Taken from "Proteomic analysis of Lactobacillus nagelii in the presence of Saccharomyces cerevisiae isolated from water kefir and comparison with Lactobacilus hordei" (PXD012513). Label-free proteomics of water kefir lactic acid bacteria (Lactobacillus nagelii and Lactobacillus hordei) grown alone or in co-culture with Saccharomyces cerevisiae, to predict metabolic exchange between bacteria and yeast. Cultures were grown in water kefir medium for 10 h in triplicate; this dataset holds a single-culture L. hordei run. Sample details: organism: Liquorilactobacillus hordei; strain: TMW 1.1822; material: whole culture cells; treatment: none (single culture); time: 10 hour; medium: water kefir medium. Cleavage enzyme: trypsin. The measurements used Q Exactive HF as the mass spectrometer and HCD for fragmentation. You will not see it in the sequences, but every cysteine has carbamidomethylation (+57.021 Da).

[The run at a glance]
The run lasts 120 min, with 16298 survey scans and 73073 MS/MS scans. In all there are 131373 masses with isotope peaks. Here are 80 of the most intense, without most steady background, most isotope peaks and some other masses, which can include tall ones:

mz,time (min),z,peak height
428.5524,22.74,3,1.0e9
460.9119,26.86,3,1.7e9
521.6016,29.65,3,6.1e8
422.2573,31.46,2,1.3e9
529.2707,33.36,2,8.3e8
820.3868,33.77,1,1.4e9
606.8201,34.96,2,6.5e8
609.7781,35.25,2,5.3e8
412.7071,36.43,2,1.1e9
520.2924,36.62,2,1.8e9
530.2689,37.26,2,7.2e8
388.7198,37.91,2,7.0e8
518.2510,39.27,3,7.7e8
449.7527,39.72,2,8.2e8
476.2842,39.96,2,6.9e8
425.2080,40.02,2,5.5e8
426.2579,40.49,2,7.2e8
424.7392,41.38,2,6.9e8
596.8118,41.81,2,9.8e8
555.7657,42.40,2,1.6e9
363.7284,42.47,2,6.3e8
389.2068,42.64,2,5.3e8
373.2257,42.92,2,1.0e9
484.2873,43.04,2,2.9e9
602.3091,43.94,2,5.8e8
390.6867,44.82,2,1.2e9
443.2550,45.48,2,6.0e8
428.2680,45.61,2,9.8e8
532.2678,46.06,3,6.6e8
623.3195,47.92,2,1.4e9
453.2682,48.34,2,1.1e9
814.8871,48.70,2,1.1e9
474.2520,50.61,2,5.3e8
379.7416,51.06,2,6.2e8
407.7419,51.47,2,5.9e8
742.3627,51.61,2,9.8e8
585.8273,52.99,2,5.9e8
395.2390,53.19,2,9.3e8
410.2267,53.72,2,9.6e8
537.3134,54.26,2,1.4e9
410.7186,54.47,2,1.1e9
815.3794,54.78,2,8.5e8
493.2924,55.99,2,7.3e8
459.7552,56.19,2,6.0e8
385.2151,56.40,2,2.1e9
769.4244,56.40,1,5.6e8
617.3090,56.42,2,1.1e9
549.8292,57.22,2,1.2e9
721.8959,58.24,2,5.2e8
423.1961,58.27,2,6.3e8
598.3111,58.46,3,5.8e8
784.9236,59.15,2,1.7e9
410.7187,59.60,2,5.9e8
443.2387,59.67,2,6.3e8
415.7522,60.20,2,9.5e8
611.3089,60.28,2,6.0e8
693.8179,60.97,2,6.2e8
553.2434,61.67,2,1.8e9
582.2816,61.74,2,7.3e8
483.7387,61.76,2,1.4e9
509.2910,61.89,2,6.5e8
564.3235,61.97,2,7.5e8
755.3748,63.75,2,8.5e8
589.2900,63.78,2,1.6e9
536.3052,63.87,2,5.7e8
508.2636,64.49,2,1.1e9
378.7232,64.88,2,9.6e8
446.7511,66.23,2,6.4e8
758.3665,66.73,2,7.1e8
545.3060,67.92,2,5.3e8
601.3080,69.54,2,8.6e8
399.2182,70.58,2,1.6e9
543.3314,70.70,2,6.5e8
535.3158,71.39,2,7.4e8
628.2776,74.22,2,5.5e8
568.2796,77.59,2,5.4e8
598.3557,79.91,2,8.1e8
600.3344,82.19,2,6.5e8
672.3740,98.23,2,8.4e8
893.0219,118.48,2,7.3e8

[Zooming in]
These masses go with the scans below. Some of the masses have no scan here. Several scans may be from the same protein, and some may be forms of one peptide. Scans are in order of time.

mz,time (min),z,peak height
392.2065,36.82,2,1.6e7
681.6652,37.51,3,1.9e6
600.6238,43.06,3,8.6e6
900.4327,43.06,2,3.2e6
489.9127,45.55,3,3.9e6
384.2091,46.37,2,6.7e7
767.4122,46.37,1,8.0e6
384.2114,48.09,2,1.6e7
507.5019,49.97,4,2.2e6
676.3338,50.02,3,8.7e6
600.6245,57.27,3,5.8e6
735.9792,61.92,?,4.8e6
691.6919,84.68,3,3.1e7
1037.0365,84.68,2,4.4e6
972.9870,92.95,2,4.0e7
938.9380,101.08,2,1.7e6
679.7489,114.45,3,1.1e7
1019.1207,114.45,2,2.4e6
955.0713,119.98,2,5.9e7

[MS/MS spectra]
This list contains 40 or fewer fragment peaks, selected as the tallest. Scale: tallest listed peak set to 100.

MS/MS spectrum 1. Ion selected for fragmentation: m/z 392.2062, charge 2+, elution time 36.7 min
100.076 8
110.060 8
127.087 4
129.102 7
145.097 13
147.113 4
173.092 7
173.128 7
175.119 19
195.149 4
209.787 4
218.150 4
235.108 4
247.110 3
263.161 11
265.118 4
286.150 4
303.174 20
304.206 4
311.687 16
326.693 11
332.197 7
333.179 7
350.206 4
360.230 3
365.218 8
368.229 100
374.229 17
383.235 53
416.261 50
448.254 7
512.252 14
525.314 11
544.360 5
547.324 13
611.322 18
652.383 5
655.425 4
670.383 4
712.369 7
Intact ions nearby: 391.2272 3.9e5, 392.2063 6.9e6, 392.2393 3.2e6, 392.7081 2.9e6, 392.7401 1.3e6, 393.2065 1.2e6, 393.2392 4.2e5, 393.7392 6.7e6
Interpretation: ATVM(ox)FAK - 0.99
From: PTS fructose transporter subunit IIC (BSQ49_00330, A0A3Q8CXR2, Liquorilactobacillus hordei)
Peaks accounted for: 129.102 (y(1)-18), 145.097 (a(2)), 147.113 (y(1)), 173.092 (b(2)), 218.150 (y(2)), 365.218 (y(3)), 448.254 (y(4)-64), 512.252 (y(4)), 547.324 (y(5)-64), 611.322 (y(5)), 712.369 (y(6))

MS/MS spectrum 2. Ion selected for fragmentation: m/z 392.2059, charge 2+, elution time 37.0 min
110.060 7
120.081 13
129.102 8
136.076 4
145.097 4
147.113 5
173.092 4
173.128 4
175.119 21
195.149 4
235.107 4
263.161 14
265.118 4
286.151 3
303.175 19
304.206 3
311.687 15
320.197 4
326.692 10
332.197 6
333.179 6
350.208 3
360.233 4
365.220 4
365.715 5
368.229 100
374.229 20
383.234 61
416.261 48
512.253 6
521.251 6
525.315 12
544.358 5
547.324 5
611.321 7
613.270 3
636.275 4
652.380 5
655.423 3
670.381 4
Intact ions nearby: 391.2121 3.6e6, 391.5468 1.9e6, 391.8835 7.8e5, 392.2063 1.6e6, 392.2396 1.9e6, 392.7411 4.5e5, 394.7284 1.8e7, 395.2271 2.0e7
The same precursor as scan 1 and at about the same time. Recurring here: that scan's b(2), y(1), y(3), y(4) and y(5).
Interpretation: ATVM(ox)FAK - 0.90
From: PTS fructose transporter subunit IIC (BSQ49_00330, A0A3Q8CXR2, Liquorilactobacillus hordei)
Peaks accounted for: 120.081 (immonium F), 129.102 (y(1)-18), 145.097 (a(2)), 147.113 (y(1)), 173.092 (b(2)), 365.220 (y(3)), 512.253 (y(4)), 547.324 (y(5)-64), 611.321 (y(5))

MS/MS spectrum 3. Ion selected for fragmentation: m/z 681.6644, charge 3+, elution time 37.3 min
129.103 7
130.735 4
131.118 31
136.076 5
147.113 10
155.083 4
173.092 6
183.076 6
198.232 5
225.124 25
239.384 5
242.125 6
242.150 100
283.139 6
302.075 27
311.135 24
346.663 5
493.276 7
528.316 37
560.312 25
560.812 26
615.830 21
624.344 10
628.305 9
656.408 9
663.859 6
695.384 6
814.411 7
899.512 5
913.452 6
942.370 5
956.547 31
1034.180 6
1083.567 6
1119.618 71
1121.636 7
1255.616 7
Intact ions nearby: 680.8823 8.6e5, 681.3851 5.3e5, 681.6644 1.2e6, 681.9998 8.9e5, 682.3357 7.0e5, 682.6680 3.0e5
Interpretation: EAQSTTGIGDGIAM(ox)PHAKDK - 0.90
From: PTS fructose transporter subunit IIC (BSQ49_00330, A0A3Q8CXR2, Liquorilactobacillus hordei)
Peaks accounted for: 129.103 (y(1)-18), 147.113 (y(1)), 173.092 (a(2)), 183.076 (b(2)-18), 311.135 (b(3)-18), 628.305 (y(12)^2), 695.384 (y(6)), 814.411 (y(16)^2), 913.452 (y(8)), 1083.567 (y(10)), 1255.616 (y(12))
Further peaks fit a co-eluting peptide: IQYGGSVKPANVK (2+), giving 242.150 (b(2)), 528.316 (y(5)), 656.408 (y(6)), 956.547 (y(10)), 1119.618 (y(11))

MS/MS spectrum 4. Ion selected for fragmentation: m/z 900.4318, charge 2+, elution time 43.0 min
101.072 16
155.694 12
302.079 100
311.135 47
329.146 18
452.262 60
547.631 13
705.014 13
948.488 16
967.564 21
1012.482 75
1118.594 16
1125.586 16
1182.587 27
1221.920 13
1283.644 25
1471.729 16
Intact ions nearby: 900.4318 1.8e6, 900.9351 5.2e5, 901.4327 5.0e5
Interpretation: EAQSTTGIGDGIAM(ox)PHAK - 0.90
From: PTS fructose transporter subunit IIC (BSQ49_00330, A0A3Q8CXR2, Liquorilactobacillus hordei)
Peaks accounted for: 101.072 (immonium Q), 311.135 (b(3)-18), 329.146 (b(3)), 452.262 (y(4)), 948.488 (y(10)-64), 1012.482 (y(10)), 1118.594 (y(12)-64), 1125.586 (y(11)), 1182.587 (y(12)), 1283.644 (y(13)), 1471.729 (y(15))

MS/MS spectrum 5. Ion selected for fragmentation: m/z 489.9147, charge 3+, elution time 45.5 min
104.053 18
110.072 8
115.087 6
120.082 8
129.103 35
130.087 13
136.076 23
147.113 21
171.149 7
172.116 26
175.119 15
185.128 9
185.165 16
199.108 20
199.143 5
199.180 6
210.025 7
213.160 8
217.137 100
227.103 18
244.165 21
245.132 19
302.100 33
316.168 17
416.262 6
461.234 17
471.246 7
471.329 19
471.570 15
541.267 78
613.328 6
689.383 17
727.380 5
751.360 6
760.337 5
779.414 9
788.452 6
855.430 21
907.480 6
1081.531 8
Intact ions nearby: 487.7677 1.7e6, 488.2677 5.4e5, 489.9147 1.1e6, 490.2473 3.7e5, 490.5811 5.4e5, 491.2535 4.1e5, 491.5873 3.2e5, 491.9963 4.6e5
Interpretation: MIAAPEGANDTHLK - 0.99
From: PTS fructose transporter subunit IIC (BSQ49_00330, A0A3Q8CXR2, Liquorilactobacillus hordei)
Peaks accounted for: 104.053 (immonium M), 110.072 (immonium H), 129.103 (y(1)-18), 130.087 (y(1)-17), 147.113 (y(1)), 185.128 (IA internal), 199.108 (PE-28 internal), 217.137 (a(2)), 227.103 (PE internal), 245.132 (b(2)), 316.168 (b(3)), 541.267 (y(10)^2), 613.328 (y(5)), 727.380 (y(6)), 855.430 (y(8)), 1081.531 (y(10))

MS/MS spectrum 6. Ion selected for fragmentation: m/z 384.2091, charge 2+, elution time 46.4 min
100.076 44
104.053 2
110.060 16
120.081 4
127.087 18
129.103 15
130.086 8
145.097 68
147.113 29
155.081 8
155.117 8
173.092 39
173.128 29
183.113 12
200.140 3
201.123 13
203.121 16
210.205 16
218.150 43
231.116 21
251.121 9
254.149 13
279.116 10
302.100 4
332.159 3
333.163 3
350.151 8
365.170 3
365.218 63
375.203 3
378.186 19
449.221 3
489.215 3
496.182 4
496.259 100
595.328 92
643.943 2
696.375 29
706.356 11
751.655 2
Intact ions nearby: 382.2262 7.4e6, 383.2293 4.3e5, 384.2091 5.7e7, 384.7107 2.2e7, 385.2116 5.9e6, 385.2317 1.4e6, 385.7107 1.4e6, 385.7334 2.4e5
Compared with scan 2, the neutral mass is about 15.99 Da lighter. The peaks in common include that scan's b(2), y(1) and y(3). Moved by the same mass: scan 2's y(4) to 496.259, y(5) to 595.328.
Interpretation: ATVMFAK - 0.99
From: PTS fructose transporter subunit IIC (BSQ49_00330, A0A3Q8CXR2, Liquorilactobacillus hordei)
Peaks accounted for: 104.053 (immonium M), 120.081 (immonium F), 129.103 (y(1)-18), 130.086 (y(1)-17), 145.097 (a(2)), 147.113 (y(1)), 155.081 (b(2)-18), 173.092 (b(2)), 200.140 (y(2)-18), 201.123 (y(2)-17), 203.121 (VM-28 internal), 218.150 (y(2)), 231.116 (VM internal), 251.121 (MF-28 internal), 254.149 (b(3)-18), 279.116 (MF internal), 350.151 (MFA internal), 365.218 (y(3)), 375.203 (p-18^2), 378.186 (VMF internal), 449.221 (VMFA internal), 496.259 (y(4)), 595.328 (y(5)), 696.375 (y(6))

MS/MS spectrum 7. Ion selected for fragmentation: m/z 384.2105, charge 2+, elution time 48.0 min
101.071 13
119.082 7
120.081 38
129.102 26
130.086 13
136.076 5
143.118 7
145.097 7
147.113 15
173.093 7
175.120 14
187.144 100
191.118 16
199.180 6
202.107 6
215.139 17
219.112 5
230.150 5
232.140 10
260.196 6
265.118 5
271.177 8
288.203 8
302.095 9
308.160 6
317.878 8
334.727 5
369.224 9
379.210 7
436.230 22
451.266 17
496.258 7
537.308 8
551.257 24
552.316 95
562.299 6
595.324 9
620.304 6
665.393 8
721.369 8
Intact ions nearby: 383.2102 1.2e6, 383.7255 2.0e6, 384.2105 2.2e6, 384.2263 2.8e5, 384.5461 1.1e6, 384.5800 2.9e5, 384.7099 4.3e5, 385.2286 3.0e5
The same precursor as scan 6, but 2 min later. Shared peaks include that scan's b(2), y(1), y(4) and y(5).
Interpretation: ATVMFAK - 0.99
From: PTS fructose transporter subunit IIC (BSQ49_00330, A0A3Q8CXR2, Liquorilactobacillus hordei)
Peaks accounted for: 120.081 (immonium F), 129.102 (y(1)-18), 130.086 (y(1)-17), 145.097 (a(2)), 147.113 (y(1)), 173.093 (b(2)), 496.258 (y(4)), 595.324 (y(5))

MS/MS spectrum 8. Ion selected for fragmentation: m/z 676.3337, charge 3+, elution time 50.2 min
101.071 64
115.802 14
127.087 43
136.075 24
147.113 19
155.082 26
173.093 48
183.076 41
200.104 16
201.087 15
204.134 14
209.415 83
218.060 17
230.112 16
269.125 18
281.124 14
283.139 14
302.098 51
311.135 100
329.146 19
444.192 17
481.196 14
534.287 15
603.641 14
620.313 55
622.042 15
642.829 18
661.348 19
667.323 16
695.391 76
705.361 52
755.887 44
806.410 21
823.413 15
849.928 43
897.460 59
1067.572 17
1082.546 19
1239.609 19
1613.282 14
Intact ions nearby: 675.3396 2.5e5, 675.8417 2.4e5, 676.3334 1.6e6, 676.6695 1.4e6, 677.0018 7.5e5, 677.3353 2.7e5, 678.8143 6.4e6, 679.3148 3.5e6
Against scan 3, the neutral mass is about 15.99 Da lighter. Recurring here: that scan's y(1) and y(6). Moved by the same mass, divided by the ion's charge: that scan's y(8) to 897.460, y(10) to 1067.572, y(12) to 1239.609, y(12)^2 to 620.313, y(16)^2 to 806.410.
Interpretation: EAQSTTGIGDGIAMPHAKDK - 0.99
From: PTS fructose transporter subunit IIC (BSQ49_00330, A0A3Q8CXR2, Liquorilactobacillus hordei)
Peaks accounted for: 101.071 (immonium Q), 147.113 (y(1)), 173.093 (a(2)), 183.076 (b(2)-18), 200.104 (AQ internal), 201.087 (b(2)), 311.135 (b(3)-18), 329.146 (b(3)), 534.287 (y(10)^2), 620.313 (y(12)^2), 695.391 (y(6)), 705.361 (y(14)^2), 755.887 (y(15)^2), 806.410 (y(16)^2), 849.928 (y(17)^2), 897.460 (y(8)), 1067.572 (y(10)), 1239.609 (y(12))

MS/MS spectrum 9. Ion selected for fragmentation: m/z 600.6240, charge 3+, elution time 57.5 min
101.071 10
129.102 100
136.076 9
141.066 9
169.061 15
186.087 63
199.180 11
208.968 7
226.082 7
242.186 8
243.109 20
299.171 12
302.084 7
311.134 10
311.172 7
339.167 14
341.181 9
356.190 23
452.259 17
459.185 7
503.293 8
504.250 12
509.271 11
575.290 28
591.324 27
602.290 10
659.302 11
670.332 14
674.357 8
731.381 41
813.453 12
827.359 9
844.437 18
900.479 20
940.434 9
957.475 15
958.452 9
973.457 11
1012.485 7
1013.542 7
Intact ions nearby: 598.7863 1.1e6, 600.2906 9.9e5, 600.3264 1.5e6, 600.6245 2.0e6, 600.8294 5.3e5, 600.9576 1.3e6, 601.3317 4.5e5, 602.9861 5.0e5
Compared with scan 3, the neutral mass is about 243.12 Da lighter. Shifted by that mass: scan 3's y(6) to 452.259 (y(4) here), y(8) to 670.332 (y(6) here), y(12) to 1012.485 (y(10) here).
Interpretation: EAQSTTGIGDGIAM(ox)PHAK - 0.60 or none of these - 0.40
From: PTS fructose transporter subunit IIC (BSQ49_00330, A0A3Q8CXR2, Liquorilactobacillus hordei), if the peptide is right
Peaks accounted for: 101.071 (immonium Q), 129.102 (y(1)-18), 311.134 (b(3)-18), 452.259 (y(4)), 670.332 (y(6)), 1012.485 (y(10))
Further peaks fit a co-eluting peptide: QNLLGVAGTGNR (2+), giving 243.109 (b(2)), 356.190 (b(3)), 504.250 (y(5)), 575.290 (y(6)), 674.357 (y(7)), 731.381 (y(8))

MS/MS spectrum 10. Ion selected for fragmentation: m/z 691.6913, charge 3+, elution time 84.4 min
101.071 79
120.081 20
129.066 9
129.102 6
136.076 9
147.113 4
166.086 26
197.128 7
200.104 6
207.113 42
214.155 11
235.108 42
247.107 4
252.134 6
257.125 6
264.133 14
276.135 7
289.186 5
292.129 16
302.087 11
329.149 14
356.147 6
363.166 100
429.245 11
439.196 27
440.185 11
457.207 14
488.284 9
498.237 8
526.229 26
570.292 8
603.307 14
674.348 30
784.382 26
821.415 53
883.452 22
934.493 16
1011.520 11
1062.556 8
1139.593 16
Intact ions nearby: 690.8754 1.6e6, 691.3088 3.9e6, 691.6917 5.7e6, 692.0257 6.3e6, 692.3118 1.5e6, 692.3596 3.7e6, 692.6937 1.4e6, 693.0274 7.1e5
Interpretation: KAQTPEEVQQLFADAQAAK - 0.99
From: PTS fructose transporter subunit IIC (BSQ49_00330, A0A3Q8CXR2, Liquorilactobacillus hordei)
Peaks accounted for: 101.071 (immonium Q), 120.081 (immonium F), 129.102 (y(1)-18), 147.113 (y(1)), 289.186 (y(3)), 356.147 (PEE internal), 429.245 (b(4)), 488.284 (y(5)), 570.292 (b(10)^2), 603.307 (y(6)), 674.348 (y(7)), 784.382 (b(7)), 821.415 (y(8)), 883.452 (b(8)), 934.493 (y(9)), 1011.520 (b(9)), 1062.556 (y(10))

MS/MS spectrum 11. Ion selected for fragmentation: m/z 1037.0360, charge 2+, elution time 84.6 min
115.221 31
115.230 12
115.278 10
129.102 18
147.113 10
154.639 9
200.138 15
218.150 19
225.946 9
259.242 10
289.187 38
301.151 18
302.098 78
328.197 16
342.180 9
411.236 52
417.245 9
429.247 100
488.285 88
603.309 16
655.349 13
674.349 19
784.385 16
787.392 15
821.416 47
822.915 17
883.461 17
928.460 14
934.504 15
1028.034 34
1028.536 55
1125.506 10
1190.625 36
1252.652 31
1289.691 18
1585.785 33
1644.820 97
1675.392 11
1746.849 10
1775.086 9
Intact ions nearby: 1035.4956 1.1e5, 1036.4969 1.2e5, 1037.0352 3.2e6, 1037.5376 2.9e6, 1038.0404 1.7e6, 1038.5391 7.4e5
The same neutral mass as scan 10, at another charge and at about the same time. Recurring here: scan 10's b(8), y(1), y(3), y(5), y(6), y(7), y(8) and y(9).
Interpretation: KAQTPEEVQQLFADAQAAK - 0.99
From: PTS fructose transporter subunit IIC (BSQ49_00330, A0A3Q8CXR2, Liquorilactobacillus hordei)
Peaks accounted for: 129.102 (y(1)-18), 147.113 (y(1)), 200.138 (b(2)), 218.150 (y(2)), 289.187 (y(3)), 301.151 (AQT internal), 328.197 (b(3)), 342.180 (AQAA internal), 411.236 (b(4)-18), 417.245 (y(4)), 429.247 (b(4)), 488.285 (y(5)), 603.309 (y(6)), 655.349 (b(6)), 674.349 (y(7)), 784.385 (b(7)), 821.416 (y(8)), 822.915 (y(15)^2), 883.461 (b(8)), 928.460 (b(17)^2), 934.504 (y(9)), 1028.034 (p-18^2), 1028.536 (p-17^2), 1190.625 (y(11)), 1252.652 (b(11)), 1289.691 (y(12)), 1585.785 (b(14)), 1644.820 (y(15))

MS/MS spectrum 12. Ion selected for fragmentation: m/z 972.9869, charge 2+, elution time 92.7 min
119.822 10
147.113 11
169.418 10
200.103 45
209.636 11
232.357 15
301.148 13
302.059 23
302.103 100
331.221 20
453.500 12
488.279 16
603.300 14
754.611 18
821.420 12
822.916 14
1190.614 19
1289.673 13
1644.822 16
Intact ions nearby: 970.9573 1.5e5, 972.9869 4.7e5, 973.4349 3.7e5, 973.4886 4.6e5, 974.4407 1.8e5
Relative to scan 10, this peptide measures about 128.09 Da lighter. The peaks in common include that scan's y(1), y(5), y(6) and y(8). Moved by the same mass: that scan's b(4) to 301.148 (b(3) here).
Interpretation: AQTPEEVQQLFADAQAAK - 0.90
From: PTS fructose transporter subunit IIC (BSQ49_00330, A0A3Q8CXR2, Liquorilactobacillus hordei)
Peaks accounted for: 147.113 (y(1)), 200.103 (b(2)), 301.148 (b(3)), 488.279 (y(5)), 603.300 (y(6)), 821.420 (y(8)), 822.916 (y(15)^2), 1190.614 (y(11)), 1289.673 (y(12)), 1644.822 (y(15))

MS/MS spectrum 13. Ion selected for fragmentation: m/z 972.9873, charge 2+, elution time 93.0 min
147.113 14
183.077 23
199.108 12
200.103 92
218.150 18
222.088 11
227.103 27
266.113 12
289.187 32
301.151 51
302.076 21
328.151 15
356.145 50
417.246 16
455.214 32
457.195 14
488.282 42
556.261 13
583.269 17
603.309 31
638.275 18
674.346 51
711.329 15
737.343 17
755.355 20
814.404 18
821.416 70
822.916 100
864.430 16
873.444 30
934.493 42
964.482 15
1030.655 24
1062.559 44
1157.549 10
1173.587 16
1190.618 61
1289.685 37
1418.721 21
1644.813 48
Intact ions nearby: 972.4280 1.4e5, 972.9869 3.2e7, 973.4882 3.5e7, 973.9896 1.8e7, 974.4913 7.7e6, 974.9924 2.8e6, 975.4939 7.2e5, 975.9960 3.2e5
Same precursor as scan 12 and at about the same time. The peaks in common include scan 12's y(1), y(5), y(6), y(8), y(11), y(12), y(15) and y(15)^2.
Interpretation: AQTPEEVQQLFADAQAAK - 0.99
From: PTS fructose transporter subunit IIC (BSQ49_00330, A0A3Q8CXR2, Liquorilactobacillus hordei)
Peaks accounted for: 147.113 (y(1)), 183.077 (b(2)-17), 199.108 (TP internal), 200.103 (b(2)), 218.150 (y(2)), 227.103 (PE internal), 289.187 (y(3)), 301.151 (b(3)), 328.151 (TPE internal), 356.145 (PEE internal), 417.246 (y(4)), 455.214 (PEEV internal), 457.195 (TPEE internal), 488.282 (y(5)), 583.269 (PEEVQ internal), 603.309 (y(6)), 638.275 (b(6)-18), 674.346 (y(7)), 711.329 (PEEVQQ internal), 737.343 (b(7)-18), 755.355 (b(7)), 814.404 (y(15)-17^2), 821.416 (y(8)), 822.916 (y(15)^2), 864.430 (y(16)-18^2), 873.444 (y(16)^2), 934.493 (y(9)), 964.482 (p-17^2), 1062.559 (y(10)), 1173.587 (y(11)-17), 1190.618 (y(11)), 1289.685 (y(12)), 1418.721 (y(13)), 1644.813 (y(15))

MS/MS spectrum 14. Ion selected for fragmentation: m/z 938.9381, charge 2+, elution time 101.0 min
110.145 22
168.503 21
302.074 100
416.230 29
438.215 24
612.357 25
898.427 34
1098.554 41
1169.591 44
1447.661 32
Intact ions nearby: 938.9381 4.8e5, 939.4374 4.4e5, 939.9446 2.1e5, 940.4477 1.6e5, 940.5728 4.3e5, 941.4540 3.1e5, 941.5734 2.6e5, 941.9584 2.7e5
Interpretation: SEGGVDYASLDGNPVHLF - 0.90
From: PTS fructose transporter subunit IIC (BSQ49_00330, A0A3Q8CXR2, Liquorilactobacillus hordei)
Peaks accounted for: 416.230 (y(3)), 612.357 (y(5)), 898.427 (y(8)), 1098.554 (y(10)), 1169.591 (y(11)), 1447.661 (y(13))

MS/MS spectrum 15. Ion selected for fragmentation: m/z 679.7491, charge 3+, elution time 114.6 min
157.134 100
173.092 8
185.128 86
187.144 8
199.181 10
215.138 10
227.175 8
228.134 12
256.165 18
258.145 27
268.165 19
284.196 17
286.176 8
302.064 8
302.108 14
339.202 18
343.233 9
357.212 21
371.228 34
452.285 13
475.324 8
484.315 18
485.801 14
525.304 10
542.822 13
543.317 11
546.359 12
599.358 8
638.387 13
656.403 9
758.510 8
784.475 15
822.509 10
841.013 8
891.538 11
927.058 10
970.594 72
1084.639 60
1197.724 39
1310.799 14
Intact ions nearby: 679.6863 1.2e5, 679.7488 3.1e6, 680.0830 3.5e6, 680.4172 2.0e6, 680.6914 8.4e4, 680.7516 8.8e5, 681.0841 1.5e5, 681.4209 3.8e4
Interpretation: ALATLSGLLINPDLVASLKK - 0.99
From: PTS fructose transporter subunit IIC (BSQ49_00330, A0A3Q8CXR2, Liquorilactobacillus hordei)
Peaks accounted for: 157.134 (a(2)), 173.092 (AT internal), 185.128 (b(2)), 187.144 (TL-28 internal), 199.181 (LL-28 internal), 215.138 (TL internal), 227.175 (LL internal), 228.134 (IN internal), 256.165 (b(3)), 258.145 (LSG internal), 268.165 (LAT-18 internal), 284.196 (GLL internal), 286.176 (LAT internal), 339.202 (b(4)-18), 357.212 (b(4)), 371.228 (LSGL internal), 452.285 (b(5)-18), 475.324 (y(4)), 485.801 (y(9)^2), 542.822 (y(10)^2), 546.359 (y(5)), 599.358 (y(11)^2), 758.510 (y(7)), 784.475 (y(15)^2), 822.509 (b(9)-18), 841.013 (y(16)^2), 891.538 (y(17)^2), 927.058 (y(18)^2), 970.594 (y(9)), 1084.639 (y(10)), 1197.724 (y(11)), 1310.799 (y(12))

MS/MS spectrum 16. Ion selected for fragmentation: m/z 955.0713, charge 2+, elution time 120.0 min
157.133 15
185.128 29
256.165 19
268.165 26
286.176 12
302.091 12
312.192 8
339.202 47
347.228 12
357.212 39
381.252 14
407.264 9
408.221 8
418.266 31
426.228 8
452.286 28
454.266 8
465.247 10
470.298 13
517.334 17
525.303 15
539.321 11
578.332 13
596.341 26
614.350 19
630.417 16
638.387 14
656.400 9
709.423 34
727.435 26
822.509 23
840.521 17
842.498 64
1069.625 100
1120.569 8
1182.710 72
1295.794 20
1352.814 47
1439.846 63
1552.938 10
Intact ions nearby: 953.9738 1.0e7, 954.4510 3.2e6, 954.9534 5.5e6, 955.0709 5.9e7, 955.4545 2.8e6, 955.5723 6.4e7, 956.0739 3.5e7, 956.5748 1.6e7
Compared with scan 15, this peptide measures about 128.10 Da lighter. Shared peaks include scan 15's b(2), b(3) and b(4). Moved by the same mass: scan 15's y(4) to 347.228 (y(3) here), y(5) to 418.266 (y(4) here), y(7) to 630.417 (y(6) here), y(9) to 842.498 (y(8) here), y(11) to 1069.625 (y(10) here).
Interpretation: ALATLSGLLINPDLVASLK - 0.99
From: PTS fructose transporter subunit IIC (BSQ49_00330, A0A3Q8CXR2, Liquorilactobacillus hordei)
Peaks accounted for: 157.133 (a(2)), 185.128 (b(2)), 256.165 (b(3)), 268.165 (LAT-18 internal), 286.176 (LAT internal), 339.202 (b(4)-18), 347.228 (y(3)), 357.212 (b(4)), 418.266 (y(4)), 452.286 (b(5)-18), 470.298 (b(5)), 517.334 (y(5)), 539.321 (b(6)-18), 596.341 (b(7)-18), 614.350 (b(7)), 630.417 (y(6)), 709.423 (b(8)-18), 727.435 (b(8)), 822.509 (b(9)-18), 840.521 (b(9)), 842.498 (y(8)), 1069.625 (y(10)), 1182.710 (y(11)), 1295.794 (y(12)), 1352.814 (y(13)), 1439.846 (y(14)), 1552.938 (y(15))

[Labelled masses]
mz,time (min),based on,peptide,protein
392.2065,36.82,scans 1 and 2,ATVM(ox)FAK,PTS fructose transporter subunit IIC (A0A3Q8CXR2)
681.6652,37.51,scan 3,EAQSTTGIGDGIAM(ox)PHAKDK,PTS fructose transporter subunit IIC (A0A3Q8CXR2)
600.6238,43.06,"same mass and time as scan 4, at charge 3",EAQSTTGIGDGIAM(ox)PHAK,PTS fructose transporter subunit IIC (A0A3Q8CXR2)
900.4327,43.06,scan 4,EAQSTTGIGDGIAM(ox)PHAK,PTS fructose transporter subunit IIC (A0A3Q8CXR2)
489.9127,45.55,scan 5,MIAAPEGANDTHLK,PTS fructose transporter subunit IIC (A0A3Q8CXR2)
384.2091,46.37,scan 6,ATVMFAK,PTS fructose transporter subunit IIC (A0A3Q8CXR2)
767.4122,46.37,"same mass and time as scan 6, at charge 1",ATVMFAK,PTS fructose transporter subunit IIC (A0A3Q8CXR2)
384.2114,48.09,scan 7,ATVMFAK,PTS fructose transporter subunit IIC (A0A3Q8CXR2)
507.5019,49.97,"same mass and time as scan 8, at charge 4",EAQSTTGIGDGIAMPHAKDK,PTS fructose transporter subunit IIC (A0A3Q8CXR2)
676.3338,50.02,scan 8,EAQSTTGIGDGIAMPHAKDK,PTS fructose transporter subunit IIC (A0A3Q8CXR2)
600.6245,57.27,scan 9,EAQSTTGIGDGIAM(ox)PHAK (uncertain),"PTS fructose transporter subunit IIC (A0A3Q8CXR2), if the peptide is right"
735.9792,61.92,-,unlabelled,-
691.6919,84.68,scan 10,KAQTPEEVQQLFADAQAAK,PTS fructose transporter subunit IIC (A0A3Q8CXR2)
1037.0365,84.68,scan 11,KAQTPEEVQQLFADAQAAK,PTS fructose transporter subunit IIC (A0A3Q8CXR2)
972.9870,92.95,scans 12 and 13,AQTPEEVQQLFADAQAAK,PTS fructose transporter subunit IIC (A0A3Q8CXR2)
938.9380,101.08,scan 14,SEGGVDYASLDGNPVHLF,PTS fructose transporter subunit IIC (A0A3Q8CXR2)
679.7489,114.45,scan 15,ALATLSGLLINPDLVASLKK,PTS fructose transporter subunit IIC (A0A3Q8CXR2)
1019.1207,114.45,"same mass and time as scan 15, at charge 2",ALATLSGLLINPDLVASLKK,PTS fructose transporter subunit IIC (A0A3Q8CXR2)
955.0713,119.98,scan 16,ALATLSGLLINPDLVASLK,PTS fructose transporter subunit IIC (A0A3Q8CXR2)

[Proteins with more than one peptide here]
- Scans 1, 2, 3, 4, 5, 6, 7, 8, 10, 11, 12, 13, 14, 15 and 16: 9 peptides of PTS fructose transporter subunit IIC (BSQ49_00330, A0A3Q8CXR2, Liquorilactobacillus hordei). These scans cover residues 52-71, 76-100 and 102-153 of its 649 residues. Scan 9 may belong here too.